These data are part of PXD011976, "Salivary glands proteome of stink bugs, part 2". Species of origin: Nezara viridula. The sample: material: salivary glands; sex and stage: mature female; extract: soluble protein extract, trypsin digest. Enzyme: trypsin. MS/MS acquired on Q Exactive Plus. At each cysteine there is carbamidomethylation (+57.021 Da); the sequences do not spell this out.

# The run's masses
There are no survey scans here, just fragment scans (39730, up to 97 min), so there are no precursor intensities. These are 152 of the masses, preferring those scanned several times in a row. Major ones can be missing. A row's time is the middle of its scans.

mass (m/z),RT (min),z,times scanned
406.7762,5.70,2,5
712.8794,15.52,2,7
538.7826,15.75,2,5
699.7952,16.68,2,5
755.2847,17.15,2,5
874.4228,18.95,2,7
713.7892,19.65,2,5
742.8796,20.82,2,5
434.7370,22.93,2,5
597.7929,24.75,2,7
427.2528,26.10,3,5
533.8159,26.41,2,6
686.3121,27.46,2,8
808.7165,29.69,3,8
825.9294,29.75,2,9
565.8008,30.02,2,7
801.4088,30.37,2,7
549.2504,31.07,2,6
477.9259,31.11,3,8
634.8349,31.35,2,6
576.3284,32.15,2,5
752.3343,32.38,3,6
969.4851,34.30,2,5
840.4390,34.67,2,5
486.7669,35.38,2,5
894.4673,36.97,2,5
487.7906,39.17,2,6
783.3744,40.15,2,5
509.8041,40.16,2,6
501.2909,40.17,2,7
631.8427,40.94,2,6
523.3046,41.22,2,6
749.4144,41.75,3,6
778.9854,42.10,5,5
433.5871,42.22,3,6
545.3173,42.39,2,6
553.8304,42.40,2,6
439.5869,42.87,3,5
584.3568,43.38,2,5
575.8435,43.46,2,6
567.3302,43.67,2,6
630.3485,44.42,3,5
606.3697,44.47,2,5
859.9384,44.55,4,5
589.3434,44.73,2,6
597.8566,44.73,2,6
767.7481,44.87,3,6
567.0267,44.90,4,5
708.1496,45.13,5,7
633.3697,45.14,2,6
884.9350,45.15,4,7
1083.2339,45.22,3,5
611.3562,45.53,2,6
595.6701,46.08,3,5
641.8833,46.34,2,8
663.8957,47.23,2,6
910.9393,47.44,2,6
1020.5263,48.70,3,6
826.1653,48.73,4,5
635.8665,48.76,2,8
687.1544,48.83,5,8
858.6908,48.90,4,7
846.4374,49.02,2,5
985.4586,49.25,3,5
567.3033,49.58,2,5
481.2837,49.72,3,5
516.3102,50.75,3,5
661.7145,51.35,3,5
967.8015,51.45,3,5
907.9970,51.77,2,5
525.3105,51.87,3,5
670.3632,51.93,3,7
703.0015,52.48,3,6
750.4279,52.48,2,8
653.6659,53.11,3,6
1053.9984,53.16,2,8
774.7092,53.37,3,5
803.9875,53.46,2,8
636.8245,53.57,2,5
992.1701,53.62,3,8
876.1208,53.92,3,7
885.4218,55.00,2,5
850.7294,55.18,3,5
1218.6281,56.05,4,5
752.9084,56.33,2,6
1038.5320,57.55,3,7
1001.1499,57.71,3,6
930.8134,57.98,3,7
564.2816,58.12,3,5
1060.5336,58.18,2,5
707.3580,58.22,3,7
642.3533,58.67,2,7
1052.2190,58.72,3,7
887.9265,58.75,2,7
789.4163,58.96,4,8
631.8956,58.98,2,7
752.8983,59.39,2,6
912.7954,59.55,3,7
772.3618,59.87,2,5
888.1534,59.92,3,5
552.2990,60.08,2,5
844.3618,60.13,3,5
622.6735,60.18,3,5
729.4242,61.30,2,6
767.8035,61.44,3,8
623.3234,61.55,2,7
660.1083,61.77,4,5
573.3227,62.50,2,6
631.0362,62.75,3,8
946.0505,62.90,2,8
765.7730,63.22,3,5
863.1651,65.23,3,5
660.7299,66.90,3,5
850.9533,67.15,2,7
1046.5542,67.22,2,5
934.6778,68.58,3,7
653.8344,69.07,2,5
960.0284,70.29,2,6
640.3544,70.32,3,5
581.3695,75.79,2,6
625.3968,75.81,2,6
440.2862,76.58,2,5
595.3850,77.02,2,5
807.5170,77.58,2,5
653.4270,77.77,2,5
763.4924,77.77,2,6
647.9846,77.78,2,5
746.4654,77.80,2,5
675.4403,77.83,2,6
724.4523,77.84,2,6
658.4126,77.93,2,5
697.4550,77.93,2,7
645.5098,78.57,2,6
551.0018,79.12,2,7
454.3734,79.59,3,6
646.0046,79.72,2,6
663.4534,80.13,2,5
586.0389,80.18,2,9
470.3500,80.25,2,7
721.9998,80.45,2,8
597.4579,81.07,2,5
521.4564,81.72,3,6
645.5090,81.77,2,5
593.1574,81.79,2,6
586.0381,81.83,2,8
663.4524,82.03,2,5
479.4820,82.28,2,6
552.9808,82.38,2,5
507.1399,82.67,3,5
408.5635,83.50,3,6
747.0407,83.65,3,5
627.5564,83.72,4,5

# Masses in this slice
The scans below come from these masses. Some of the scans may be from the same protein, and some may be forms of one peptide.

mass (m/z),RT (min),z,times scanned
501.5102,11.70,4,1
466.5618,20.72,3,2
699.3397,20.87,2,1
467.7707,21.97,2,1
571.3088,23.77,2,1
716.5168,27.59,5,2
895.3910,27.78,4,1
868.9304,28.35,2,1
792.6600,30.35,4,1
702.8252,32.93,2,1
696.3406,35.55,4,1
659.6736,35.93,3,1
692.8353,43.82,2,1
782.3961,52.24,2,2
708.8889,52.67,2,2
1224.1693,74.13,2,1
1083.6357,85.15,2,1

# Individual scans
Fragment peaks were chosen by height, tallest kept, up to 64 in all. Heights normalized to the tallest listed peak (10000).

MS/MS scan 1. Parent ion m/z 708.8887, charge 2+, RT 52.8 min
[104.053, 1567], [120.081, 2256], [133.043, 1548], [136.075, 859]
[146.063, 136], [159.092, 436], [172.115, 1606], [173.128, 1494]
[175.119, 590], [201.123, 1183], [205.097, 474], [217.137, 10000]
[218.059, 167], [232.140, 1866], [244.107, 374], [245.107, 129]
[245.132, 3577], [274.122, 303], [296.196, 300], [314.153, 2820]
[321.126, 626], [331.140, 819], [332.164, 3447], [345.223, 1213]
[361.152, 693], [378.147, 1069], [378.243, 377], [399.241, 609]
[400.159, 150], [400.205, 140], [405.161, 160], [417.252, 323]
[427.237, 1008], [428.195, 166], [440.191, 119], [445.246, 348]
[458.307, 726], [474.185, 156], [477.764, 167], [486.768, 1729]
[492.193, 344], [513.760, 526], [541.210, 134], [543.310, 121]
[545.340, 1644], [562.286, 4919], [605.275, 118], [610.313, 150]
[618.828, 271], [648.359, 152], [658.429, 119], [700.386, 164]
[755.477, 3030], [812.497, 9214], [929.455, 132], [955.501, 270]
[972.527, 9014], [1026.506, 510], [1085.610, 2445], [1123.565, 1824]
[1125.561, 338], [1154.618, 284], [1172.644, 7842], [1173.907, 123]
Candidate: MISLCGPLSIIGR (high, 99%)
From: Superoxide dismutase [Cu-Zn] (NEZAVI_LOCUS10670, A0A9P0HH54)
Fragment matches:
[104.053, 1567] (imm(M)), [120.081, 2256] (none), [133.043, 1548] (imm(C(cam))), [136.075, 859] (none)
[146.063, 136] (none), [159.092, 436] (none), [172.115, 1606] (none), [173.128, 1494] (int(IS-CO))
[175.119, 590] (y1), [201.123, 1183] (int(IS)), [205.097, 474] (none), [217.137, 10000] (a2)
[218.059, 167] (int(CG)), [232.140, 1866] (y2), [244.107, 374] (none), [245.107, 129] (none)
[245.132, 3577] (b2), [274.122, 303] (int(LC)), [296.196, 300] (none), [314.153, 2820] (b3-H2O)
[321.126, 626] (none), [331.140, 819] (int(LCG)), [332.164, 3447] (b3), [345.223, 1213] (y3)
[361.152, 693] (int(SLC)), [378.147, 1069] (none), [378.243, 377] (y7 2+), [399.241, 609] (none)
[400.159, 150] (none), [400.205, 140] (none), [405.161, 160] (none), [417.252, 323] (a4)
[427.237, 1008] (b4-H2O), [428.195, 166] (int(LCGP)), [440.191, 119] (none), [445.246, 348] (b4)
[458.307, 726] (y4), [474.185, 156] (none), [477.764, 167] (y9-H2O 2+), [486.768, 1729] (y9 2+)
[492.193, 344] (none), [513.760, 526] (none), [541.210, 134] (none), [543.310, 121] (y10 2+)
[545.340, 1644] (y5), [562.286, 4919] (none), [605.275, 118] (b5), [610.313, 150] (none)
[618.828, 271] (none), [648.359, 152] (none), [658.429, 119] (y6), [700.386, 164] (none)
[755.477, 3030] (y7), [812.497, 9214] (y8), [929.455, 132] (none), [955.501, 270] (y9-NH3)
[972.527, 9014] (y9), [1026.506, 510] (none), [1085.610, 2445] (y10), [1123.565, 1824] (none)
[1125.561, 338] (none), [1154.618, 284] (none), [1172.644, 7842] (y11), [1173.907, 123] (none)

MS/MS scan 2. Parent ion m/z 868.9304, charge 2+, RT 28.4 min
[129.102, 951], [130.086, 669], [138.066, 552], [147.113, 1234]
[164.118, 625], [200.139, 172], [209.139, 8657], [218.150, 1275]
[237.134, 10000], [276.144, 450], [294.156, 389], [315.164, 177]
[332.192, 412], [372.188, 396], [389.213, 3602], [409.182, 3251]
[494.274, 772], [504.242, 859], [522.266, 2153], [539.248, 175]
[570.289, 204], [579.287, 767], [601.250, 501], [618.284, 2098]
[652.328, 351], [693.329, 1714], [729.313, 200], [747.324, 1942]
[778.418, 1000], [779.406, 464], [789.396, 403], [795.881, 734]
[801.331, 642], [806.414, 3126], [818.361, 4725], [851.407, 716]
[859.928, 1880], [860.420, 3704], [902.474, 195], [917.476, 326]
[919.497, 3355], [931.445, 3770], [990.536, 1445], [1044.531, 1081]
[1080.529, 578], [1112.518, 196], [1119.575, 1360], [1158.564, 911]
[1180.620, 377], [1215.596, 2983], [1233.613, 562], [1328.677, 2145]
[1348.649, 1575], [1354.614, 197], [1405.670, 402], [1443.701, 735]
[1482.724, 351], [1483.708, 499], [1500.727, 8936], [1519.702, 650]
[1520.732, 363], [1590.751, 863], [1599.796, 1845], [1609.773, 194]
Candidate: HVGDLGNIIAENDGNAK (high, 99%)
From: Superoxide dismutase [Cu-Zn] (NEZAVI_LOCUS10670, A0A9P0HH54)
Fragment matches:
[129.102, 951] (y1-H2O), [130.086, 669] (y1-NH3), [138.066, 552] (none), [147.113, 1234] (y1)
[164.118, 625] (none), [200.139, 172] (y2-H2O), [209.139, 8657] (a2), [218.150, 1275] (y2)
[237.134, 10000] (b2), [276.144, 450] (b3-H2O), [294.156, 389] (b3), [315.164, 177] (y3-NH3)
[332.192, 412] (y3), [372.188, 396] (y4-NH3), [389.213, 3602] (y4), [409.182, 3251] (b4)
[494.274, 772] (a5), [504.242, 859] (y5), [522.266, 2153] (b5), [539.248, 175] (none)
[570.289, 204] (none), [579.287, 767] (b6), [601.250, 501] (y6-NH3), [618.284, 2098] (y6)
[652.328, 351] (none), [693.329, 1714] (b7), [729.313, 200] (y7-H2O), [747.324, 1942] (y7)
[778.418, 1000] (a8), [779.406, 464] (none), [789.396, 403] (none), [795.881, 734] (b16 2+)
[801.331, 642] (y8-NH3), [806.414, 3126] (b8), [818.361, 4725] (y8), [851.407, 716] (none)
[859.928, 1880] (precursor-H2O 2+), [860.420, 3704] (precursor-NH3 2+), [902.474, 195] (b9-NH3), [917.476, 326] (none)
[919.497, 3355] (b9), [931.445, 3770] (y9), [990.536, 1445] (b10), [1044.531, 1081] (y10)
[1080.529, 578] (none), [1112.518, 196] (none), [1119.575, 1360] (b11), [1158.564, 911] (y11)
[1180.620, 377] (none), [1215.596, 2983] (y12), [1233.613, 562] (b12), [1328.677, 2145] (y13)
[1348.649, 1575] (b13), [1354.614, 197] (none), [1405.670, 402] (b14), [1443.701, 735] (y14)
[1482.724, 351] (y15-H2O), [1483.708, 499] (y15-NH3), [1500.727, 8936] (y15), [1519.702, 650] (b15)
[1520.732, 363] (none), [1590.751, 863] (b16), [1599.796, 1845] (y16), [1609.773, 194] (none)

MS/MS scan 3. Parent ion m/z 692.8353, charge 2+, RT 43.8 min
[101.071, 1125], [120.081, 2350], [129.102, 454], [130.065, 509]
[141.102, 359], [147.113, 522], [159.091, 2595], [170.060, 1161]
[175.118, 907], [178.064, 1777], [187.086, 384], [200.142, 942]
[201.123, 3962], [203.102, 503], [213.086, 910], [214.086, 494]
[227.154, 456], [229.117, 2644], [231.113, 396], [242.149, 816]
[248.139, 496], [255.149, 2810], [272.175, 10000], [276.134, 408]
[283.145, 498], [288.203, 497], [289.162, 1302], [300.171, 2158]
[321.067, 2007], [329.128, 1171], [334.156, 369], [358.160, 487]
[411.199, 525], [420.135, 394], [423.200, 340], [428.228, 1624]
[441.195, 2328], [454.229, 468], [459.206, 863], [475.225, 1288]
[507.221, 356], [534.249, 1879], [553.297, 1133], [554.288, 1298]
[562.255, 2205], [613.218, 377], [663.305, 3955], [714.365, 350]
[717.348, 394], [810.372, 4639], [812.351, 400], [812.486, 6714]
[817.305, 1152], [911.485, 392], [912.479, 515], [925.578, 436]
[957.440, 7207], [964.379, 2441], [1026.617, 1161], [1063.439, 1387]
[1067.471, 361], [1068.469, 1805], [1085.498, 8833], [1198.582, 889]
Candidate: WIQFFTSGENR (high, 99%)
From: Protein HID1 (NEZAVI_LOCUS13867, A0A9P0HPY5)
Fragment matches:
[101.071, 1125] (imm(Q)), [120.081, 2350] (imm(F)), [129.102, 454] (none), [130.065, 509] (none)
[141.102, 359] (none), [147.113, 522] (none), [159.091, 2595] (imm(W)), [170.060, 1161] (none)
[175.118, 907] (y1), [178.064, 1777] (none), [187.086, 384] (none), [200.142, 942] (none)
[201.123, 3962] (none), [203.102, 503] (none), [213.086, 910] (none), [214.086, 494] (none)
[227.154, 456] (none), [229.117, 2644] (none), [231.113, 396] (none), [242.149, 816] (int(IQ))
[248.139, 496] (int(QF-CO)), [255.149, 2810] (none), [272.175, 10000] (a2), [276.134, 408] (int(QF))
[283.145, 498] (none), [288.203, 497] (none), [289.162, 1302] (y2), [300.171, 2158] (b2)
[321.067, 2007] (none), [329.128, 1171] (none), [334.156, 369] (none), [358.160, 487] (none)
[411.199, 525] (b3-NH3), [420.135, 394] (none), [423.200, 340] (int(QFF)), [428.228, 1624] (b3)
[441.195, 2328] (none), [454.229, 468] (none), [459.206, 863] (none), [475.225, 1288] (y4)
[507.221, 356] (none), [534.249, 1879] (y9-H2O 2+), [553.297, 1133] (none), [554.288, 1298] (none)
[562.255, 2205] (y5), [613.218, 377] (none), [663.305, 3955] (y6), [714.365, 350] (none)
[717.348, 394] (none), [810.372, 4639] (y7), [812.351, 400] (none), [812.486, 6714] (none)
[817.305, 1152] (none), [911.485, 392] (none), [912.479, 515] (none), [925.578, 436] (none)
[957.440, 7207] (y8), [964.379, 2441] (none), [1026.617, 1161] (none), [1063.439, 1387] (none)
[1067.471, 361] (none), [1068.469, 1805] (y9-NH3), [1085.498, 8833] (y9), [1198.582, 889] (y10)

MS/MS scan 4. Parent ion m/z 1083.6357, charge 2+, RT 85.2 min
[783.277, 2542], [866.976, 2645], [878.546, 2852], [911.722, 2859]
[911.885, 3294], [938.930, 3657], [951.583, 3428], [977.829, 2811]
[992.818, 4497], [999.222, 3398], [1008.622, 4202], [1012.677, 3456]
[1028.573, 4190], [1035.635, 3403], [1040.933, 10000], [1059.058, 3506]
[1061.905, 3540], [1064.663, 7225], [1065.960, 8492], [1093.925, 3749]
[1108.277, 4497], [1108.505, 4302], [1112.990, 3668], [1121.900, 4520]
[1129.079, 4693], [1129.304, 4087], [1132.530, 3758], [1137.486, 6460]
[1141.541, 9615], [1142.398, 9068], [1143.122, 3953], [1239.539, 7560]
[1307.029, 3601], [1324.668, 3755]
Candidate: unassigned

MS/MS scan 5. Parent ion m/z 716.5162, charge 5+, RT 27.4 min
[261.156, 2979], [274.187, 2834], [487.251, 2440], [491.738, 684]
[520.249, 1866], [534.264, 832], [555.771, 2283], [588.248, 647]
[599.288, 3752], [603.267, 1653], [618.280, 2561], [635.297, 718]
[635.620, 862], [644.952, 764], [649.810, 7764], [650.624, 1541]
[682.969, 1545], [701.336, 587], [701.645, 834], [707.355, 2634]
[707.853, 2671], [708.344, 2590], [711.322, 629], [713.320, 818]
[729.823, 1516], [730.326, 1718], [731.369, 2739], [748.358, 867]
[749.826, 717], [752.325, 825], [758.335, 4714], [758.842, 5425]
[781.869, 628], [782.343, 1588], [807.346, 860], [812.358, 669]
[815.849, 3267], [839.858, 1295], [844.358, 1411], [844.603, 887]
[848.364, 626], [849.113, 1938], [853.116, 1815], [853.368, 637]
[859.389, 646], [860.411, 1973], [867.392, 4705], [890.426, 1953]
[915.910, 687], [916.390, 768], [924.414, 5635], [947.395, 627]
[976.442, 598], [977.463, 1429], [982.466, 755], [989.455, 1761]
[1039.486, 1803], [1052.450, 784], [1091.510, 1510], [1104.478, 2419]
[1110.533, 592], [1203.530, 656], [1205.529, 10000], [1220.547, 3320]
Candidate: GLSQGNHGFHIHEFGDNTN[Deamidated]GCTSAGPHFNPENK (fairly high, 90%)
From: Superoxide dismutase [Cu-Zn] (NEZAVI_LOCUS10670, A0A9P0HH54)
Fragment matches:
[261.156, 2979] (y2), [274.187, 2834] (none), [487.251, 2440] (y4), [491.738, 684] (y8 2+)
[520.249, 1866] (y9 2+), [534.264, 832] (none), [555.771, 2283] (y10 2+), [588.248, 647] (none)
[599.288, 3752] (y11 2+), [603.267, 1653] (none), [618.280, 2561] (none), [635.297, 718] (none)
[635.620, 862] (none), [644.952, 764] (none), [649.810, 7764] (y12 2+), [650.624, 1541] (none)
[682.969, 1545] (none), [701.336, 587] (none), [701.645, 834] (none), [707.355, 2634] (none)
[707.853, 2671] (none), [708.344, 2590] (none), [711.322, 629] (none), [713.320, 818] (none)
[729.823, 1516] (y13 2+), [730.326, 1718] (y13 2+ 13C), [731.369, 2739] (none), [748.358, 867] (y6)
[749.826, 717] (y14-NH3 2+), [752.325, 825] (none), [758.335, 4714] (y14 2+), [758.842, 5425] (y14 2+ 13C)
[781.869, 628] (none), [782.343, 1588] (none), [807.346, 860] (none), [812.358, 669] (none)
[815.849, 3267] (y15 2+), [839.858, 1295] (none), [844.358, 1411] (none), [844.603, 887] (none)
[848.364, 626] (none), [849.113, 1938] (none), [853.116, 1815] (none), [853.368, 637] (none)
[859.389, 646] (none), [860.411, 1973] (none), [867.392, 4705] (b16 2+), [890.426, 1953] (none)
[915.910, 687] (b17-NH3 2+), [916.390, 768] (none), [924.414, 5635] (b17 2+), [947.395, 627] (none)
[976.442, 598] (none), [977.463, 1429] (none), [982.466, 755] (y8), [989.455, 1761] (none)
[1039.486, 1803] (y9), [1052.450, 784] (b20-NH3 2+), [1091.510, 1510] (none), [1104.478, 2419] (none)
[1110.533, 592] (y10), [1203.530, 656] (none), [1205.529, 10000] (none), [1220.547, 3320] (none)

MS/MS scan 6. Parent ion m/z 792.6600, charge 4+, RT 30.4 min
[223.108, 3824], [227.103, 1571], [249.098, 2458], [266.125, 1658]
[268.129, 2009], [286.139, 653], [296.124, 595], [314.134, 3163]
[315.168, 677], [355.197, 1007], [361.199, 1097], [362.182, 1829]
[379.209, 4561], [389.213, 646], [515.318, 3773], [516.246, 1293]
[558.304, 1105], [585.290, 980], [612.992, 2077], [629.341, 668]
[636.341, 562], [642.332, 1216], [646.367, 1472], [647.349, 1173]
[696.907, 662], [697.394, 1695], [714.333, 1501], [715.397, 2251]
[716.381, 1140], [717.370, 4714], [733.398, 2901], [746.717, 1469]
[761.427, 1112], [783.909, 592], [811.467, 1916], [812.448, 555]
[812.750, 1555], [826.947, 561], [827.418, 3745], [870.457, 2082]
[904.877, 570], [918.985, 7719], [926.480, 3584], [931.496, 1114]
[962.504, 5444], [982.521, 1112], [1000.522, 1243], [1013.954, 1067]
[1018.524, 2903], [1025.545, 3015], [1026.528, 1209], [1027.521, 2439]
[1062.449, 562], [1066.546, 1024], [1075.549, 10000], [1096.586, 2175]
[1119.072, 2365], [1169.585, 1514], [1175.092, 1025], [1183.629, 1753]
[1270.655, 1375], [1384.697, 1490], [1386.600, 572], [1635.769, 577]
Candidate: QHIPVASPTSPESPSMEGSRPALPAQPGTLK (high, 99%)
From: Protein HID1 (NEZAVI_LOCUS13867, A0A9P0HPY5)
Fragment matches:
[223.108, 3824] (none), [227.103, 1571] (int(PE)), [249.098, 2458] (b2-NH3), [266.125, 1658] (b2)
[268.129, 2009] (int(SPT-H2O)), [286.139, 653] (int(SPT)), [296.124, 595] (int(SPE-H2O)), [314.134, 3163] (int(SPE))
[315.168, 677] (none), [355.197, 1007] (int(PVAS)), [361.199, 1097] (b3-H2O), [362.182, 1829] (b3-NH3)
[379.209, 4561] (b3), [389.213, 646] (none), [515.318, 3773] (y5), [516.246, 1293] (none)
[558.304, 1105] (b11 2+), [585.290, 980] (none), [612.992, 2077] (y18 3+), [629.341, 668] (b6-NH3)
[636.341, 562] (none), [642.332, 1216] (none), [646.367, 1472] (b6), [647.349, 1173] (none)
[696.907, 662] (y14 2+), [697.394, 1695] (y7-NH3), [714.333, 1501] (none), [715.397, 2251] (b7-H2O)
[716.381, 1140] (b7-NH3), [717.370, 4714] (y21 3+), [733.398, 2901] (b7), [746.717, 1469] (none)
[761.427, 1112] (y15 2+), [783.909, 592] (none), [811.467, 1916] (y8), [812.448, 555] (b8-H2O)
[812.750, 1555] (none), [826.947, 561] (y16 2+), [827.418, 3745] (none), [870.457, 2082] (y17 2+)
[904.877, 570] (none), [918.985, 7719] (y18 2+), [926.480, 3584] (none), [931.496, 1114] (b9)
[962.504, 5444] (y19 2+), [982.521, 1112] (none), [1000.522, 1243] (b10-H2O), [1013.954, 1067] (none)
[1018.524, 2903] (b10), [1025.545, 3015] (none), [1026.528, 1209] (none), [1027.521, 2439] (none)
[1062.449, 562] (none), [1066.546, 1024] (y21-H2O 2+), [1075.549, 10000] (y21 2+), [1096.586, 2175] (none)
[1119.072, 2365] (y22 2+), [1169.585, 1514] (y23 2+), [1175.092, 1025] (none), [1183.629, 1753] (none)
[1270.655, 1375] (none), [1384.697, 1490] (none), [1386.600, 572] (none), [1635.769, 577] (none)

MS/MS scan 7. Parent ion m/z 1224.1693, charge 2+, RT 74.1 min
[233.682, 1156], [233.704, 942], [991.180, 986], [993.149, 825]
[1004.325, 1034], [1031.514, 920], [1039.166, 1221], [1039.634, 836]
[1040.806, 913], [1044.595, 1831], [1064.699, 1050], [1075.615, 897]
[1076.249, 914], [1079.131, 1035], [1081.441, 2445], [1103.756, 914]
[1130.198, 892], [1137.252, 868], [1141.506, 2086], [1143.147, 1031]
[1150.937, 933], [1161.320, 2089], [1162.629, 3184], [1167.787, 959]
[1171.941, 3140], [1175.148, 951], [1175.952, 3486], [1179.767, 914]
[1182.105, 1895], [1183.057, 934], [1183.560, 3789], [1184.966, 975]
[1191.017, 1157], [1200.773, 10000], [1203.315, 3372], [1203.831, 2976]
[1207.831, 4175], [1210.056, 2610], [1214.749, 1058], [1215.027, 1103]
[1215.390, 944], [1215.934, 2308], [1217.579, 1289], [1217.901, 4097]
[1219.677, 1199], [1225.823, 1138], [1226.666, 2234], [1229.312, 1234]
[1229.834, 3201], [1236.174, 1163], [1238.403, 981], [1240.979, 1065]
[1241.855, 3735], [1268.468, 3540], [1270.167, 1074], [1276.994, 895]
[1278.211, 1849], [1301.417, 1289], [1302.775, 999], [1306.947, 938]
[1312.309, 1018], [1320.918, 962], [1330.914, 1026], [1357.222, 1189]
Candidate: none found

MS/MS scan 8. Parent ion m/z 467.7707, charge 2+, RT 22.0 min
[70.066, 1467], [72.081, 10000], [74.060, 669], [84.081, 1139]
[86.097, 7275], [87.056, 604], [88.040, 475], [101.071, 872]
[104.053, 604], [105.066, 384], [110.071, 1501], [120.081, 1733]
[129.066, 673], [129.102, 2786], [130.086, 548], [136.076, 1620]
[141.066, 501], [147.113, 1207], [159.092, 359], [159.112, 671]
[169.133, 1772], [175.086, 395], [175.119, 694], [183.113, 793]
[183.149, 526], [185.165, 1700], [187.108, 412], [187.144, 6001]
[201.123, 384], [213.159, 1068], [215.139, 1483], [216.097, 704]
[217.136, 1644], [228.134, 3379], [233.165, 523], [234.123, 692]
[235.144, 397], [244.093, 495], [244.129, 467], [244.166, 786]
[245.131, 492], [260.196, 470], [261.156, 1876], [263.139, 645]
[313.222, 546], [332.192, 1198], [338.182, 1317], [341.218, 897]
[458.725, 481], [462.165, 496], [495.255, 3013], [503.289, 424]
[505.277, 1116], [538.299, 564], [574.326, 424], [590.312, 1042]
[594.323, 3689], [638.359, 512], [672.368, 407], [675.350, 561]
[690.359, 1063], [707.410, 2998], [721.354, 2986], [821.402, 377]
Candidate: AGVLVYANK (high, 99%)
From: Uncharacterized protein (NEZAVI_LOCUS5819, A0A9P0H528)
Fragment matches:
[70.066, 1467] (none), [72.081, 10000] (imm(V)), [74.060, 669] (none), [84.081, 1139] (imm(K-NH3))
[86.097, 7275] (imm(L/I)), [87.056, 604] (imm(N)), [88.040, 475] (none), [101.071, 872] (a2)
[104.053, 604] (none), [105.066, 384] (none), [110.071, 1501] (none), [120.081, 1733] (none)
[129.066, 673] (b2), [129.102, 2786] (y1-H2O), [130.086, 548] (y1-NH3), [136.076, 1620] (imm(Y))
[141.066, 501] (none), [147.113, 1207] (y1), [159.092, 359] (none), [159.112, 671] (none)
[169.133, 1772] (none), [175.086, 395] (none), [175.119, 694] (none), [183.113, 793] (none)
[183.149, 526] (none), [185.165, 1700] (int(VL-CO)), [187.108, 412] (none), [187.144, 6001] (none)
[201.123, 384] (none), [213.159, 1068] (int(VL)), [215.139, 1483] (none), [216.097, 704] (none)
[217.136, 1644] (none), [228.134, 3379] (b3), [233.165, 523] (none), [234.123, 692] (none)
[235.144, 397] (int(VY-CO)), [244.093, 495] (none), [244.129, 467] (y2-NH3), [244.166, 786] (none)
[245.131, 492] (none), [260.196, 470] (none), [261.156, 1876] (y2), [263.139, 645] (int(VY))
[313.222, 546] (a4), [332.192, 1198] (y3), [338.182, 1317] (none), [341.218, 897] (b4)
[458.725, 481] (none), [462.165, 496] (none), [495.255, 3013] (y4), [503.289, 424] (none)
[505.277, 1116] (none), [538.299, 564] (none), [574.326, 424] (none), [590.312, 1042] (none)
[594.323, 3689] (y5), [638.359, 512] (none), [672.368, 407] (none), [675.350, 561] (none)
[690.359, 1063] (none), [707.410, 2998] (y6), [721.354, 2986] (none), [821.402, 377] (none)

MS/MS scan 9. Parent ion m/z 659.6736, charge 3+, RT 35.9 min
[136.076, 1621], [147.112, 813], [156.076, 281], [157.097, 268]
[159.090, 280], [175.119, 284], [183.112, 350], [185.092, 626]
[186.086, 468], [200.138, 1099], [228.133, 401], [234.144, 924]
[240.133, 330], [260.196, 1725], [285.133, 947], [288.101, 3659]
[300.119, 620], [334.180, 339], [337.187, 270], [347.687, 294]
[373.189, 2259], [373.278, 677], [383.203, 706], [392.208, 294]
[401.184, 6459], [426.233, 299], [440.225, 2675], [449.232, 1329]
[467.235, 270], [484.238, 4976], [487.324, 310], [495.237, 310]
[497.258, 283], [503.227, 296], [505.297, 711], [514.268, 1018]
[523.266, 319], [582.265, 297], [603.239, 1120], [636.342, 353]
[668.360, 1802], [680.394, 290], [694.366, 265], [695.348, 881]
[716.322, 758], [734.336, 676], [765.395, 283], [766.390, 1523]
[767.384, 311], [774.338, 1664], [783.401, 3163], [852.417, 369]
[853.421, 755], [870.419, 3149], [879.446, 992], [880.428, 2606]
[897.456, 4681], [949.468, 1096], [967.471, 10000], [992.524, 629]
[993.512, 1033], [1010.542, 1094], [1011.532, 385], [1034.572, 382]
Candidate: QVFHSLANLPSDYGTISK (high, 99%)
From: Protein HID1 (NEZAVI_LOCUS13867, A0A9P0HPY5)
Fragment matches:
[136.076, 1621] (imm(Y)), [147.112, 813] (y1), [156.076, 281] (none), [157.097, 268] (int(PS-CO))
[159.090, 280] (none), [175.119, 284] (none), [183.112, 350] (none), [185.092, 626] (int(PS))
[186.086, 468] (int(AN)), [200.138, 1099] (a2), [228.133, 401] (b2), [234.144, 924] (y2)
[240.133, 330] (none), [260.196, 1725] (none), [285.133, 947] (int(FH)), [288.101, 3659] (none)
[300.119, 620] (int(PSD)), [334.180, 339] (none), [337.187, 270] (none), [347.687, 294] (b6-H2O 2+)
[373.189, 2259] (none), [373.278, 677] (none), [383.203, 706] (b7-H2O 2+), [392.208, 294] (b7 2+)
[401.184, 6459] (none), [426.233, 299] (none), [440.225, 2675] (b8-H2O 2+), [449.232, 1329] (b8 2+)
[467.235, 270] (none), [484.238, 4976] (y9 2+), [487.324, 310] (none), [495.237, 310] (b4-NH3)
[497.258, 283] (b9-NH3 2+), [503.227, 296] (none), [505.297, 711] (y5), [514.268, 1018] (none)
[523.266, 319] (none), [582.265, 297] (b5-NH3), [603.239, 1120] (none), [636.342, 353] (none)
[668.360, 1802] (y6), [680.394, 290] (none), [694.366, 265] (b6-H2O), [695.348, 881] (b6-NH3)
[716.322, 758] (none), [734.336, 676] (none), [765.395, 283] (b7-H2O), [766.390, 1523] (b7-NH3)
[767.384, 311] (none), [774.338, 1664] (none), [783.401, 3163] (none), [852.417, 369] (y8-H2O)
[853.421, 755] (none), [870.419, 3149] (y8), [879.446, 992] (b8-H2O), [880.428, 2606] (b8-NH3)
[897.456, 4681] (b8), [949.468, 1096] (y9-H2O), [967.471, 10000] (y9), [992.524, 629] (b9-H2O)
[993.512, 1033] (b9-NH3), [1010.542, 1094] (b9), [1011.532, 385] (none), [1034.572, 382] (none)

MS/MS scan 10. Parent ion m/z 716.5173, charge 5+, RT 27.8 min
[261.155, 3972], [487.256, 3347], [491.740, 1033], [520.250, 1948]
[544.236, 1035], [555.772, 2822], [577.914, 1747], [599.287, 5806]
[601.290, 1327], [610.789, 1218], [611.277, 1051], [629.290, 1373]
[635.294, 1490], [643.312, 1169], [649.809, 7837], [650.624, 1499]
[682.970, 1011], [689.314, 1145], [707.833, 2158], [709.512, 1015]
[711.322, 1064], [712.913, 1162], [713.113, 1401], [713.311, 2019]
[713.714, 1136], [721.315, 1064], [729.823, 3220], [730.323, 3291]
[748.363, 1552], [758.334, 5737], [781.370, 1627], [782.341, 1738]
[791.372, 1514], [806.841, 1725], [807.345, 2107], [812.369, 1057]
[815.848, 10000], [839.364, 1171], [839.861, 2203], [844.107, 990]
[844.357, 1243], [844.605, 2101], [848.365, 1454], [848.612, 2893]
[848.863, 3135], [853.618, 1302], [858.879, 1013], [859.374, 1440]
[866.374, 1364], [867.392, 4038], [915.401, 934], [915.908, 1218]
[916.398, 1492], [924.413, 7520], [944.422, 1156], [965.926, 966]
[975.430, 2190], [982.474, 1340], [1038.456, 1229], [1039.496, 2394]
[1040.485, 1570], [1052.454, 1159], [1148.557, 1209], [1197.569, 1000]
Same precursor as scan 5 and at about the same time. Shared peaks include that scan's y9, y9 2+, y10 2+, y11 2+, y12 2+, y13 2+, y14 2+ and y15 2+.
Candidate: GLSQGNHGFHIHEFGDNTN[Deamidated]GCTSAGPHFNPENK (fairly high, 95%)
From: Superoxide dismutase [Cu-Zn] (NEZAVI_LOCUS10670, A0A9P0HH54)
Fragment matches:
[261.155, 3972] (y2), [487.256, 3347] (y4), [491.740, 1033] (y8 2+), [520.250, 1948] (y9 2+)
[544.236, 1035] (y15 3+), [555.772, 2822] (y10 2+), [577.914, 1747] (y16 3+), [599.287, 5806] (y11 2+)
[601.290, 1327] (y5), [610.789, 1218] (none), [611.277, 1051] (none), [629.290, 1373] (none)
[635.294, 1490] (none), [643.312, 1169] (b12 2+), [649.809, 7837] (y12 2+), [650.624, 1499] (none)
[682.970, 1011] (none), [689.314, 1145] (none), [707.833, 2158] (b13 2+), [709.512, 1015] (none)
[711.322, 1064] (none), [712.913, 1162] (precursor-H2O 5+), [713.113, 1401] (precursor-NH3 5+), [713.311, 2019] (precursor-NH3 5+ 13C)
[713.714, 1136] (none), [721.315, 1064] (y13-NH3 2+), [729.823, 3220] (y13 2+), [730.323, 3291] (y13 2+ 13C)
[748.363, 1552] (y6), [758.334, 5737] (y14 2+), [781.370, 1627] (b14 2+), [782.341, 1738] (none)
[791.372, 1514] (none), [806.841, 1725] (y15-H2O 2+), [807.345, 2107] (y15-H2O 2+ 13C), [812.369, 1057] (none)
[815.848, 10000] (y15 2+), [839.364, 1171] (none), [839.861, 2203] (none), [844.107, 990] (none)
[844.357, 1243] (none), [844.605, 2101] (none), [848.365, 1454] (none), [848.612, 2893] (none)
[848.863, 3135] (none), [853.618, 1302] (none), [858.879, 1013] (b16-NH3 2+), [859.374, 1440] (b16-NH3 2+ 13C)
[866.374, 1364] (y16 2+), [867.392, 4038] (b16 2+), [915.401, 934] (b17-H2O 2+), [915.908, 1218] (b17-NH3 2+)
[916.398, 1492] (none), [924.413, 7520] (b17 2+), [944.422, 1156] (none), [965.926, 966] (b18-H2O 2+)
[975.430, 2190] (none), [982.474, 1340] (y8), [1038.456, 1229] (none), [1039.496, 2394] (y9)
[1040.485, 1570] (none), [1052.454, 1159] (b20-NH3 2+), [1148.557, 1209] (b11), [1197.569, 1000] (y11)

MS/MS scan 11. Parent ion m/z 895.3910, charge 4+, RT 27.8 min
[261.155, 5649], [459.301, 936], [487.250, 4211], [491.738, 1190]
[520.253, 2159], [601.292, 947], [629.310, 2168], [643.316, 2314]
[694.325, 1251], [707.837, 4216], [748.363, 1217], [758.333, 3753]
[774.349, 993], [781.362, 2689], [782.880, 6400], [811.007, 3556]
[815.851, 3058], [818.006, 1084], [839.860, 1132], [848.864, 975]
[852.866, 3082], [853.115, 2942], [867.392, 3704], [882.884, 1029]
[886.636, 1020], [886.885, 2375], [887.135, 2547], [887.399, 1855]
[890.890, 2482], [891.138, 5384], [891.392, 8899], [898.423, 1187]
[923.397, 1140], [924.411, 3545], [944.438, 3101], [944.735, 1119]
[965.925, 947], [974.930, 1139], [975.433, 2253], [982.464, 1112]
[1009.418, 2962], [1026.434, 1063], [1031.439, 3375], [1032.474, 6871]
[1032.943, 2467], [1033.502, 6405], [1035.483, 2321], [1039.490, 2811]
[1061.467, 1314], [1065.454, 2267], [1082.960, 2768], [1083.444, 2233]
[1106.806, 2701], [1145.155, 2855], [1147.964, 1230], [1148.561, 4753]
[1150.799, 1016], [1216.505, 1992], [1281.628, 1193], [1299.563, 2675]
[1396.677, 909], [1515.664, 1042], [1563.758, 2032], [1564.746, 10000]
The same neutral mass as scan 5, at another charge and at about the same time. Recurring here: that scan's y4, y6, y8, y8 2+, y9, y9 2+, y14 2+ and y15 2+.
Candidate: GLSQGNHGFHIHEFGDNTN[Deamidated]GCTSAGPHFNPENK (high, 98%)
From: Superoxide dismutase [Cu-Zn] (NEZAVI_LOCUS10670, A0A9P0HH54)
Fragment matches:
[261.155, 5649] (y2), [459.301, 936] (none), [487.250, 4211] (y4), [491.738, 1190] (y8 2+)
[520.253, 2159] (y9 2+), [601.292, 947] (y5), [629.310, 2168] (none), [643.316, 2314] (b12 2+)
[694.325, 1251] (b7), [707.837, 4216] (b13 2+), [748.363, 1217] (y6), [758.333, 3753] (y14 2+)
[774.349, 993] (none), [781.362, 2689] (b14 2+), [782.880, 6400] (none), [811.007, 3556] (y22 3+)
[815.851, 3058] (y15 2+), [818.006, 1084] (none), [839.860, 1132] (none), [848.864, 975] (none)
[852.866, 3082] (y31 4+), [853.115, 2942] (y31 4+ 13C), [867.392, 3704] (b16 2+), [882.884, 1029] (none)
[886.636, 1020] (none), [886.885, 2375] (none), [887.135, 2547] (none), [887.399, 1855] (none)
[890.890, 2482] (precursor-H2O 4+), [891.138, 5384] (precursor-NH3 4+), [891.392, 8899] (precursor-NH3 4+ 13C), [898.423, 1187] (b9)
[923.397, 1140] (y17 2+), [924.411, 3545] (b17 2+), [944.438, 3101] (none), [944.735, 1119] (none)
[965.925, 947] (b18-H2O 2+), [974.930, 1139] (b18 2+), [975.433, 2253] (b18 2+ 13C), [982.464, 1112] (y8)
[1009.418, 2962] (y19 2+), [1026.434, 1063] (none), [1031.439, 3375] (b29 3+), [1032.474, 6871] (none)
[1032.943, 2467] (none), [1033.502, 6405] (none), [1035.483, 2321] (b10), [1039.490, 2811] (y9)
[1061.467, 1314] (none), [1065.454, 2267] (none), [1082.960, 2768] (y20 2+), [1083.444, 2233] (none)
[1106.806, 2701] (b31 3+), [1145.155, 2855] (none), [1147.964, 1230] (none), [1148.561, 4753] (b11)
[1150.799, 1016] (none), [1216.505, 1992] (none), [1281.628, 1193] (none), [1299.563, 2675] (none)
[1396.677, 909] (none), [1515.664, 1042] (y14), [1563.758, 2032] (none), [1564.746, 10000] (none)

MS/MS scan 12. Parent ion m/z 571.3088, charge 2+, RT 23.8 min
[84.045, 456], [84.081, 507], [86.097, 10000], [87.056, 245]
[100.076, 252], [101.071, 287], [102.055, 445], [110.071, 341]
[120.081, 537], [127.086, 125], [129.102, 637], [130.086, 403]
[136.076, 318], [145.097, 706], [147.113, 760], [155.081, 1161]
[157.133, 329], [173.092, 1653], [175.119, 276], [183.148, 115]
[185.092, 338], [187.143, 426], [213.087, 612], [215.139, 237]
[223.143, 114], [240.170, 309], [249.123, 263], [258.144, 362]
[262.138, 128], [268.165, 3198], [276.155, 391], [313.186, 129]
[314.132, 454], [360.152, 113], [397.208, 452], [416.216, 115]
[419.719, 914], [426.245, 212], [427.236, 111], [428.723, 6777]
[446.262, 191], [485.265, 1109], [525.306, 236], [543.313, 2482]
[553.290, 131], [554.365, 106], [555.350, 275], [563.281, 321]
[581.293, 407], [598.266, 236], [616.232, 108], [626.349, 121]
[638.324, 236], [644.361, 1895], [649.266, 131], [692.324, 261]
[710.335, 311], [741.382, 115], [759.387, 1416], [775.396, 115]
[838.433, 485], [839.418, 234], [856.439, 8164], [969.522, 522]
Candidate: ATLPDTPGIEK (high, 99%)
From: Protein HID1 (NEZAVI_LOCUS13867, A0A9P0HPY5)
Fragment matches:
[84.045, 456] (imm(E-H2O)), [84.081, 507] (imm(K-NH3)), [86.097, 10000] (imm(L/I)), [87.056, 245] (none)
[100.076, 252] (none), [101.071, 287] (none), [102.055, 445] (imm(E)), [110.071, 341] (none)
[120.081, 537] (none), [127.086, 125] (none), [129.102, 637] (y1-H2O), [130.086, 403] (y1-NH3)
[136.076, 318] (none), [145.097, 706] (a2), [147.113, 760] (y1), [155.081, 1161] (b2-H2O)
[157.133, 329] (none), [173.092, 1653] (b2), [175.119, 276] (none), [183.148, 115] (none)
[185.092, 338] (int(PD-CO)), [187.143, 426] (int(TL-CO)), [213.087, 612] (int(PD)), [215.139, 237] (int(TL))
[223.143, 114] (none), [240.170, 309] (none), [249.123, 263] (none), [258.144, 362] (y2-H2O)
[262.138, 128] (none), [268.165, 3198] (b3-H2O), [276.155, 391] (y2), [313.186, 129] (none)
[314.132, 454] (int(PDT)), [360.152, 113] (none), [397.208, 452] (int(PGIE)), [416.216, 115] (none)
[419.719, 914] (y8-H2O 2+), [426.245, 212] (none), [427.236, 111] (none), [428.723, 6777] (y8 2+)
[446.262, 191] (y4), [485.265, 1109] (y9 2+), [525.306, 236] (y5-H2O), [543.313, 2482] (y5)
[553.290, 131] (none), [554.365, 106] (none), [555.350, 275] (none), [563.281, 321] (none)
[581.293, 407] (b6-H2O), [598.266, 236] (none), [616.232, 108] (none), [626.349, 121] (y6-H2O)
[638.324, 236] (none), [644.361, 1895] (y6), [649.266, 131] (none), [692.324, 261] (none)
[710.335, 311] (none), [741.382, 115] (y7-H2O), [759.387, 1416] (y7), [775.396, 115] (none)
[838.433, 485] (y8-H2O), [839.418, 234] (y8-NH3), [856.439, 8164] (y8), [969.522, 522] (y9)

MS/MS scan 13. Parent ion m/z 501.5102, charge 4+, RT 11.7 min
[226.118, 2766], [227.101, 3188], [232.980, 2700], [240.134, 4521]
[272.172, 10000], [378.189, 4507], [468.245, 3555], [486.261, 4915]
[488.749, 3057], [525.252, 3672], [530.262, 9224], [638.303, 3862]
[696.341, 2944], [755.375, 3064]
Candidate: EKPEKPGKPEQPQEEPR (fairly high, 90%)
From: Ig-like domain-containing protein (NEZAVI_LOCUS5587, A0A9P0H4Y6)
Fragment matches:
[226.118, 2766] (int(QP)), [227.101, 3188] (int(PE)), [232.980, 2700] (none), [240.134, 4521] (b2-H2O)
[272.172, 10000] (y2), [378.189, 4507] (y6 2+), [468.245, 3555] (none), [486.261, 4915] (none)
[488.749, 3057] (none), [525.252, 3672] (none), [530.262, 9224] (y4), [638.303, 3862] (none)
[696.341, 2944] (y12 2+), [755.375, 3064] (y6)

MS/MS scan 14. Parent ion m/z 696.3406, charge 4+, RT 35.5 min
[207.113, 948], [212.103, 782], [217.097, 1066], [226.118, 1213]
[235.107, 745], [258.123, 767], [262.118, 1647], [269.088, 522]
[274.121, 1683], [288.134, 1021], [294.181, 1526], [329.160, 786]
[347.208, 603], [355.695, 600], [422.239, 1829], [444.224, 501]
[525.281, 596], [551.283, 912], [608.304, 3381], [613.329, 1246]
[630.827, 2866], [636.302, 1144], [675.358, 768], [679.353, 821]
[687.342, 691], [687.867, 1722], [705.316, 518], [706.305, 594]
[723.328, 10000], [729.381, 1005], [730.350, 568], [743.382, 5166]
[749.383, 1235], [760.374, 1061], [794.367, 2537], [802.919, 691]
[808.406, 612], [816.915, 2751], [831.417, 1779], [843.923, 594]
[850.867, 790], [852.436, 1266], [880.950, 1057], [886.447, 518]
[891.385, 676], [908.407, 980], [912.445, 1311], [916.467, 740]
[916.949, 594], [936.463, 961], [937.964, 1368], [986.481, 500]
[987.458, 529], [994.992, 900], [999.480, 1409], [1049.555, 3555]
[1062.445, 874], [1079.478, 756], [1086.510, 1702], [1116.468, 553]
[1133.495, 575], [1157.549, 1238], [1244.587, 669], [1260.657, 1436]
Candidate: no confident match

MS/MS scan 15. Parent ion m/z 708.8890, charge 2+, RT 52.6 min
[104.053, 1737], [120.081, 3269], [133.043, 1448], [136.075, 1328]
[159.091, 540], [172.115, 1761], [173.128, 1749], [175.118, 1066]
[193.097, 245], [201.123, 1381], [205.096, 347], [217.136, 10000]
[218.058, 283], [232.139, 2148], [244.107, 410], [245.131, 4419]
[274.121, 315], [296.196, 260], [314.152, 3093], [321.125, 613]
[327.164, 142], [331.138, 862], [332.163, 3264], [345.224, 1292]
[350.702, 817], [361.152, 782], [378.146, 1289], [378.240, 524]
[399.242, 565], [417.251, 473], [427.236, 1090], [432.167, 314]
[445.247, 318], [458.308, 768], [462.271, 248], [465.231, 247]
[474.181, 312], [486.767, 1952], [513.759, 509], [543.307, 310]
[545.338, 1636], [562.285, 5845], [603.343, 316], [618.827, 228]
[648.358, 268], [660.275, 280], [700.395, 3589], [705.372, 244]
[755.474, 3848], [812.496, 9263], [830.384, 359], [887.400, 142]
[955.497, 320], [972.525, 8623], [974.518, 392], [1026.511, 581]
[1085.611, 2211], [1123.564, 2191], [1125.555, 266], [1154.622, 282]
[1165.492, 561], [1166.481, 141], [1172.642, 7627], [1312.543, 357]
The same precursor as scan 1 and at about the same time. Recurring here: scan 1's y7, y7 2+, y8, y9, y9 2+, y10, y10 2+ and y11.
Candidate: MISLCGPLSIIGR (high, 99%)
From: Superoxide dismutase [Cu-Zn] (NEZAVI_LOCUS10670, A0A9P0HH54)
Fragment matches:
[104.053, 1737] (imm(M)), [120.081, 3269] (none), [133.043, 1448] (imm(C(cam))), [136.075, 1328] (none)
[159.091, 540] (none), [172.115, 1761] (none), [173.128, 1749] (int(IS-CO)), [175.118, 1066] (y1)
[193.097, 245] (none), [201.123, 1381] (int(IS)), [205.096, 347] (none), [217.136, 10000] (a2)
[218.058, 283] (int(CG)), [232.139, 2148] (y2), [244.107, 410] (none), [245.131, 4419] (b2)
[274.121, 315] (int(LC)), [296.196, 260] (none), [314.152, 3093] (b3-H2O), [321.125, 613] (none)
[327.164, 142] (none), [331.138, 862] (none), [332.163, 3264] (b3), [345.224, 1292] (y3)
[350.702, 817] (none), [361.152, 782] (int(SLC)), [378.146, 1289] (none), [378.240, 524] (y7 2+)
[399.242, 565] (none), [417.251, 473] (a4), [427.236, 1090] (b4-H2O), [432.167, 314] (none)
[445.247, 318] (b4), [458.308, 768] (y4), [462.271, 248] (none), [465.231, 247] (none)
[474.181, 312] (none), [486.767, 1952] (y9 2+), [513.759, 509] (none), [543.307, 310] (y10 2+)
[545.338, 1636] (y5), [562.285, 5845] (none), [603.343, 316] (none), [618.827, 228] (none)
[648.358, 268] (none), [660.275, 280] (none), [700.395, 3589] (none), [705.372, 244] (none)
[755.474, 3848] (y7), [812.496, 9263] (y8), [830.384, 359] (none), [887.400, 142] (none)
[955.497, 320] (y9-NH3), [972.525, 8623] (y9), [974.518, 392] (none), [1026.511, 581] (none)
[1085.611, 2211] (y10), [1123.564, 2191] (none), [1125.555, 266] (none), [1154.622, 282] (y11-H2O)
[1165.492, 561] (none), [1166.481, 141] (none), [1172.642, 7627] (y11), [1312.543, 357] (none)

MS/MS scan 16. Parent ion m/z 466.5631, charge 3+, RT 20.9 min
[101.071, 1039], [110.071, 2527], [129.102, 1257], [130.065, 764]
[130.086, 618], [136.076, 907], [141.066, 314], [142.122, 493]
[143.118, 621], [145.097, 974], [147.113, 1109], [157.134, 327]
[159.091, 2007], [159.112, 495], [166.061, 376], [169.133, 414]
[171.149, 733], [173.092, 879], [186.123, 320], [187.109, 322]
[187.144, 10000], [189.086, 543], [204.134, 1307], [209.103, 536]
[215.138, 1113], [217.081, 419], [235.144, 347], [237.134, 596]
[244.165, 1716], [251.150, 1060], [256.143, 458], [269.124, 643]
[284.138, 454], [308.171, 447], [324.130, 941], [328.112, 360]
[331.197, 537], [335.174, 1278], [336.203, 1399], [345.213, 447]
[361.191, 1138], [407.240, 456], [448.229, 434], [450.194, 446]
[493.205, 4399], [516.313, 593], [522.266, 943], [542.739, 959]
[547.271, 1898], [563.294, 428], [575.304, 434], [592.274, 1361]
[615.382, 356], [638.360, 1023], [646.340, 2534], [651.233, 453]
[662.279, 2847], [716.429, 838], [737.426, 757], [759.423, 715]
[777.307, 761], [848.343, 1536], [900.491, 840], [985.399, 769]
Candidate: TIVVHADPDDMGK (high, 99%)
From: Superoxide dismutase [Cu-Zn] (NEZAVI_LOCUS10670, A0A9P0HH54)
Fragment matches:
[101.071, 1039] (none), [110.071, 2527] (imm(H)), [129.102, 1257] (y1-H2O), [130.065, 764] (none)
[130.086, 618] (y1-NH3), [136.076, 907] (none), [141.066, 314] (none), [142.122, 493] (none)
[143.118, 621] (none), [145.097, 974] (none), [147.113, 1109] (y1), [157.134, 327] (none)
[159.091, 2007] (none), [159.112, 495] (none), [166.061, 376] (none), [169.133, 414] (none)
[171.149, 733] (none), [173.092, 879] (none), [186.123, 320] (y2-H2O), [187.109, 322] (y2-NH3)
[187.144, 10000] (a2), [189.086, 543] (none), [204.134, 1307] (y2), [209.103, 536] (int(HA))
[215.138, 1113] (b2), [217.081, 419] (none), [235.144, 347] (none), [237.134, 596] (int(VH))
[244.165, 1716] (none), [251.150, 1060] (none), [256.143, 458] (none), [269.124, 643] (none)
[284.138, 454] (none), [308.171, 447] (int(VHA)), [324.130, 941] (int(HAD)), [328.112, 360] (int(DPD))
[331.197, 537] (none), [335.174, 1278] (y3), [336.203, 1399] (int(VVH)), [345.213, 447] (none)
[361.191, 1138] (none), [407.240, 456] (int(VVHA)), [448.229, 434] (none), [450.194, 446] (none)
[493.205, 4399] (y9 2+), [516.313, 593] (none), [522.266, 943] (none), [542.739, 959] (y10 2+)
[547.271, 1898] (none), [563.294, 428] (none), [575.304, 434] (none), [592.274, 1361] (y11 2+)
[615.382, 356] (none), [638.360, 1023] (none), [646.340, 2534] (none), [651.233, 453] (none)
[662.279, 2847] (y6), [716.429, 838] (none), [737.426, 757] (none), [759.423, 715] (none)
[777.307, 761] (y7), [848.343, 1536] (y8), [900.491, 840] (none), [985.399, 769] (y9)
Further peaks fit a co-eluting peptide: LHSQPWVSDTPK (3+, m/z 465.57): y2 = 244.165, b2 = 251.150, y3 = 345.213, y5 = 547.271, b5 = 563.294, y6 = 646.340

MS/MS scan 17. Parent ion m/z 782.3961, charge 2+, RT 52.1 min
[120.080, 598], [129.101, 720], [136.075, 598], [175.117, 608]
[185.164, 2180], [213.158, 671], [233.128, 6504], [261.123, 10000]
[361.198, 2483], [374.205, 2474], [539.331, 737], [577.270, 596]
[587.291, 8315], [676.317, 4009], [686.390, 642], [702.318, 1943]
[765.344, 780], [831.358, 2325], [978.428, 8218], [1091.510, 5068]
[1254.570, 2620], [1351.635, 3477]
Candidate: VLPYIFEDPEWR (high, 99%)
From: Protein HID1 (NEZAVI_LOCUS13867, A0A9P0HPY5)
Fragment matches:
[120.080, 598] (imm(F)), [129.101, 720] (none), [136.075, 598] (imm(Y)), [175.117, 608] (y1)
[185.164, 2180] (a2), [213.158, 671] (b2), [233.128, 6504] (int(PY-CO)), [261.123, 10000] (int(PY))
[361.198, 2483] (y2), [374.205, 2474] (int(LPY)), [539.331, 737] (none), [577.270, 596] (none)
[587.291, 8315] (y4), [676.317, 4009] (y10 2+), [686.390, 642] (none), [702.318, 1943] (y5)
[765.344, 780] (int(PYIFED)), [831.358, 2325] (y6), [978.428, 8218] (y7), [1091.510, 5068] (y8)
[1254.570, 2620] (y9), [1351.635, 3477] (y10)

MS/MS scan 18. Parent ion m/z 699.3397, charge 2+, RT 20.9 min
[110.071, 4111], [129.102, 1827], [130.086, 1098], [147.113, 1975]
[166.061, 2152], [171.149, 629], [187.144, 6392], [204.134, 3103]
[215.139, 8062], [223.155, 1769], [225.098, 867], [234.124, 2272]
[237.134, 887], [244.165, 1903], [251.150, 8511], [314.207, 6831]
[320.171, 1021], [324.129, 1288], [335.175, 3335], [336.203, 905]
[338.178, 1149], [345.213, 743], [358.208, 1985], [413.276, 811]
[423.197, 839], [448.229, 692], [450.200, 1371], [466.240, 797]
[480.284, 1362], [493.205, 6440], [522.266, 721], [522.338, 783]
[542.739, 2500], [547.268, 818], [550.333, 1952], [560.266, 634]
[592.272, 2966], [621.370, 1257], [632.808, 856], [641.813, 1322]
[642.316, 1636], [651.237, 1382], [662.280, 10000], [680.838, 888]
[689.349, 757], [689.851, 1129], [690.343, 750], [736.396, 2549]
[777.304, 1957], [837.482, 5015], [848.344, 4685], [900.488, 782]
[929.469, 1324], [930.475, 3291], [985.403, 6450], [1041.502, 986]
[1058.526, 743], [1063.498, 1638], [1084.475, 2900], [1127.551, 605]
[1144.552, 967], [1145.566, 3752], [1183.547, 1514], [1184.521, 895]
Same neutral mass as scan 16, at another charge and at about the same time. The peaks in common include scan 16's y3, y6, y7, y8, y9, y9 2+, y10 2+ and y11 2+.
Candidate: TIVVHADPDDMGK (high, 99%)
From: Superoxide dismutase [Cu-Zn] (NEZAVI_LOCUS10670, A0A9P0HH54)
Fragment matches:
[110.071, 4111] (imm(H)), [129.102, 1827] (y1-H2O), [130.086, 1098] (y1-NH3), [147.113, 1975] (y1)
[166.061, 2152] (none), [171.149, 629] (none), [187.144, 6392] (a2), [204.134, 3103] (y2)
[215.139, 8062] (b2), [223.155, 1769] (none), [225.098, 867] (none), [234.124, 2272] (none)
[237.134, 887] (int(VH)), [244.165, 1903] (none), [251.150, 8511] (none), [314.207, 6831] (b3)
[320.171, 1021] (none), [324.129, 1288] (int(HAD)), [335.175, 3335] (y3), [336.203, 905] (int(VVH))
[338.178, 1149] (none), [345.213, 743] (none), [358.208, 1985] (none), [413.276, 811] (b4)
[423.197, 839] (int(VHAD)), [448.229, 692] (none), [450.200, 1371] (y4), [466.240, 797] (none)
[480.284, 1362] (none), [493.205, 6440] (y9 2+), [522.266, 721] (none), [522.338, 783] (a5)
[542.739, 2500] (y10 2+), [547.268, 818] (none), [550.333, 1952] (b5), [560.266, 634] (none)
[592.272, 2966] (y11 2+), [621.370, 1257] (b6), [632.808, 856] (none), [641.813, 1322] (none)
[642.316, 1636] (none), [651.237, 1382] (none), [662.280, 10000] (y6), [680.838, 888] (none)
[689.349, 757] (none), [689.851, 1129] (none), [690.343, 750] (none), [736.396, 2549] (b7)
[777.304, 1957] (y7), [837.482, 5015] (none), [848.344, 4685] (y8), [900.488, 782] (none)
[929.469, 1324] (none), [930.475, 3291] (b9-H2O), [985.403, 6450] (y9), [1041.502, 986] (none)
[1058.526, 743] (none), [1063.498, 1638] (b10), [1084.475, 2900] (y10), [1127.551, 605] (none)
[1144.552, 967] (none), [1145.566, 3752] (none), [1183.547, 1514] (y11), [1184.521, 895] (none)
Further peaks fit a co-eluting peptide: LHSQPWVSDTPK (2+, m/z 697.86): y2 = 244.165, b2 = 251.150, y3 = 345.213, b4 = 466.240, y5 = 547.268, y8 = 929.469

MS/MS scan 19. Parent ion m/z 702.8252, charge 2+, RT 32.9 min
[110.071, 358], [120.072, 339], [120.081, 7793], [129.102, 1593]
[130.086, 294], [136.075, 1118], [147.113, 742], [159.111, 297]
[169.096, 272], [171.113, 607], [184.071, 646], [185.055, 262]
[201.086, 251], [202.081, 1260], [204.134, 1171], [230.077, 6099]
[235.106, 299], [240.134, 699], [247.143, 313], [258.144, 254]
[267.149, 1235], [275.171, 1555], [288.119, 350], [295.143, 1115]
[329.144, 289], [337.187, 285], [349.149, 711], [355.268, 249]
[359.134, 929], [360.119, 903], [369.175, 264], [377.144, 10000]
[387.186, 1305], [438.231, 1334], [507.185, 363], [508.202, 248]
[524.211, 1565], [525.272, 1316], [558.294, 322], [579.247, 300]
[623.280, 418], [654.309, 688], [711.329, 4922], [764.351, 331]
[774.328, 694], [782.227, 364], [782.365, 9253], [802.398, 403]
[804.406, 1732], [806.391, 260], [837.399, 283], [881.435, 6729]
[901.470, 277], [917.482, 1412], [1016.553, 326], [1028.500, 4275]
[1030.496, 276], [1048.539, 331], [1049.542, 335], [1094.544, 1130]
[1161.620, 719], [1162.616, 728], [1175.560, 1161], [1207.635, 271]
Candidate: unassigned

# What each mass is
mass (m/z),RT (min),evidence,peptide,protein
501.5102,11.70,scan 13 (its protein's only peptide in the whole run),EKPEKPGKPEQPQEEPR,Ig-like domain-containing protein (A0A9P0H4Y6) (rests on one peptide)
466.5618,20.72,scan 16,TIVVHADPDDMGK,Superoxide dismutase [Cu-Zn] (A0A9P0HH54)
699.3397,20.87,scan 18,TIVVHADPDDMGK,Superoxide dismutase [Cu-Zn] (A0A9P0HH54)
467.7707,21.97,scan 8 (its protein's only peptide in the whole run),AGVLVYANK,Uncharacterized protein (A0A9P0H528) (rests on one peptide)
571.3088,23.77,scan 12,ATLPDTPGIEK,Protein HID1 (A0A9P0HPY5)
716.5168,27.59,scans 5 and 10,GLSQGNHGFHIHEFGDNTN[Deamidated]GCTSAGPHFNPENK,Superoxide dismutase [Cu-Zn] (A0A9P0HH54)
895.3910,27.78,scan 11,GLSQGNHGFHIHEFGDNTN[Deamidated]GCTSAGPHFNPENK,Superoxide dismutase [Cu-Zn] (A0A9P0HH54)
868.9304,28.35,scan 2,HVGDLGNIIAENDGNAK,Superoxide dismutase [Cu-Zn] (A0A9P0HH54)
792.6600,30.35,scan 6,QHIPVASPTSPESPSMEGSRPALPAQPGTLK,Protein HID1 (A0A9P0HPY5)
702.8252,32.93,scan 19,unknown,-
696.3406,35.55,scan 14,unknown,-
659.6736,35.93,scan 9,QVFHSLANLPSDYGTISK,Protein HID1 (A0A9P0HPY5)
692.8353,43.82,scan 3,WIQFFTSGENR,Protein HID1 (A0A9P0HPY5)
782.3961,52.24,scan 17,VLPYIFEDPEWR,Protein HID1 (A0A9P0HPY5)
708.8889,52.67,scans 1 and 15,MISLCGPLSIIGR,Superoxide dismutase [Cu-Zn] (A0A9P0HH54)
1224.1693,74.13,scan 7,unknown,-
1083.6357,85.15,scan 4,unknown,-

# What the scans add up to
- Scans 1, 2, 5, 10, 11, 15, 16 and 18: 4 peptides of Superoxide dismutase [Cu-Zn] (NEZAVI_LOCUS10670, A0A9P0HH54). These scans cover residues 37-69, 80-96 and 103-128 of its 155 residues.
- Scans 3, 6, 9, 12 and 17: 5 peptides of Protein HID1 (NEZAVI_LOCUS13867, A0A9P0HPY5). These scans cover residues 104-115, 228-238, 541-558 and 568-609 of its 779 residues.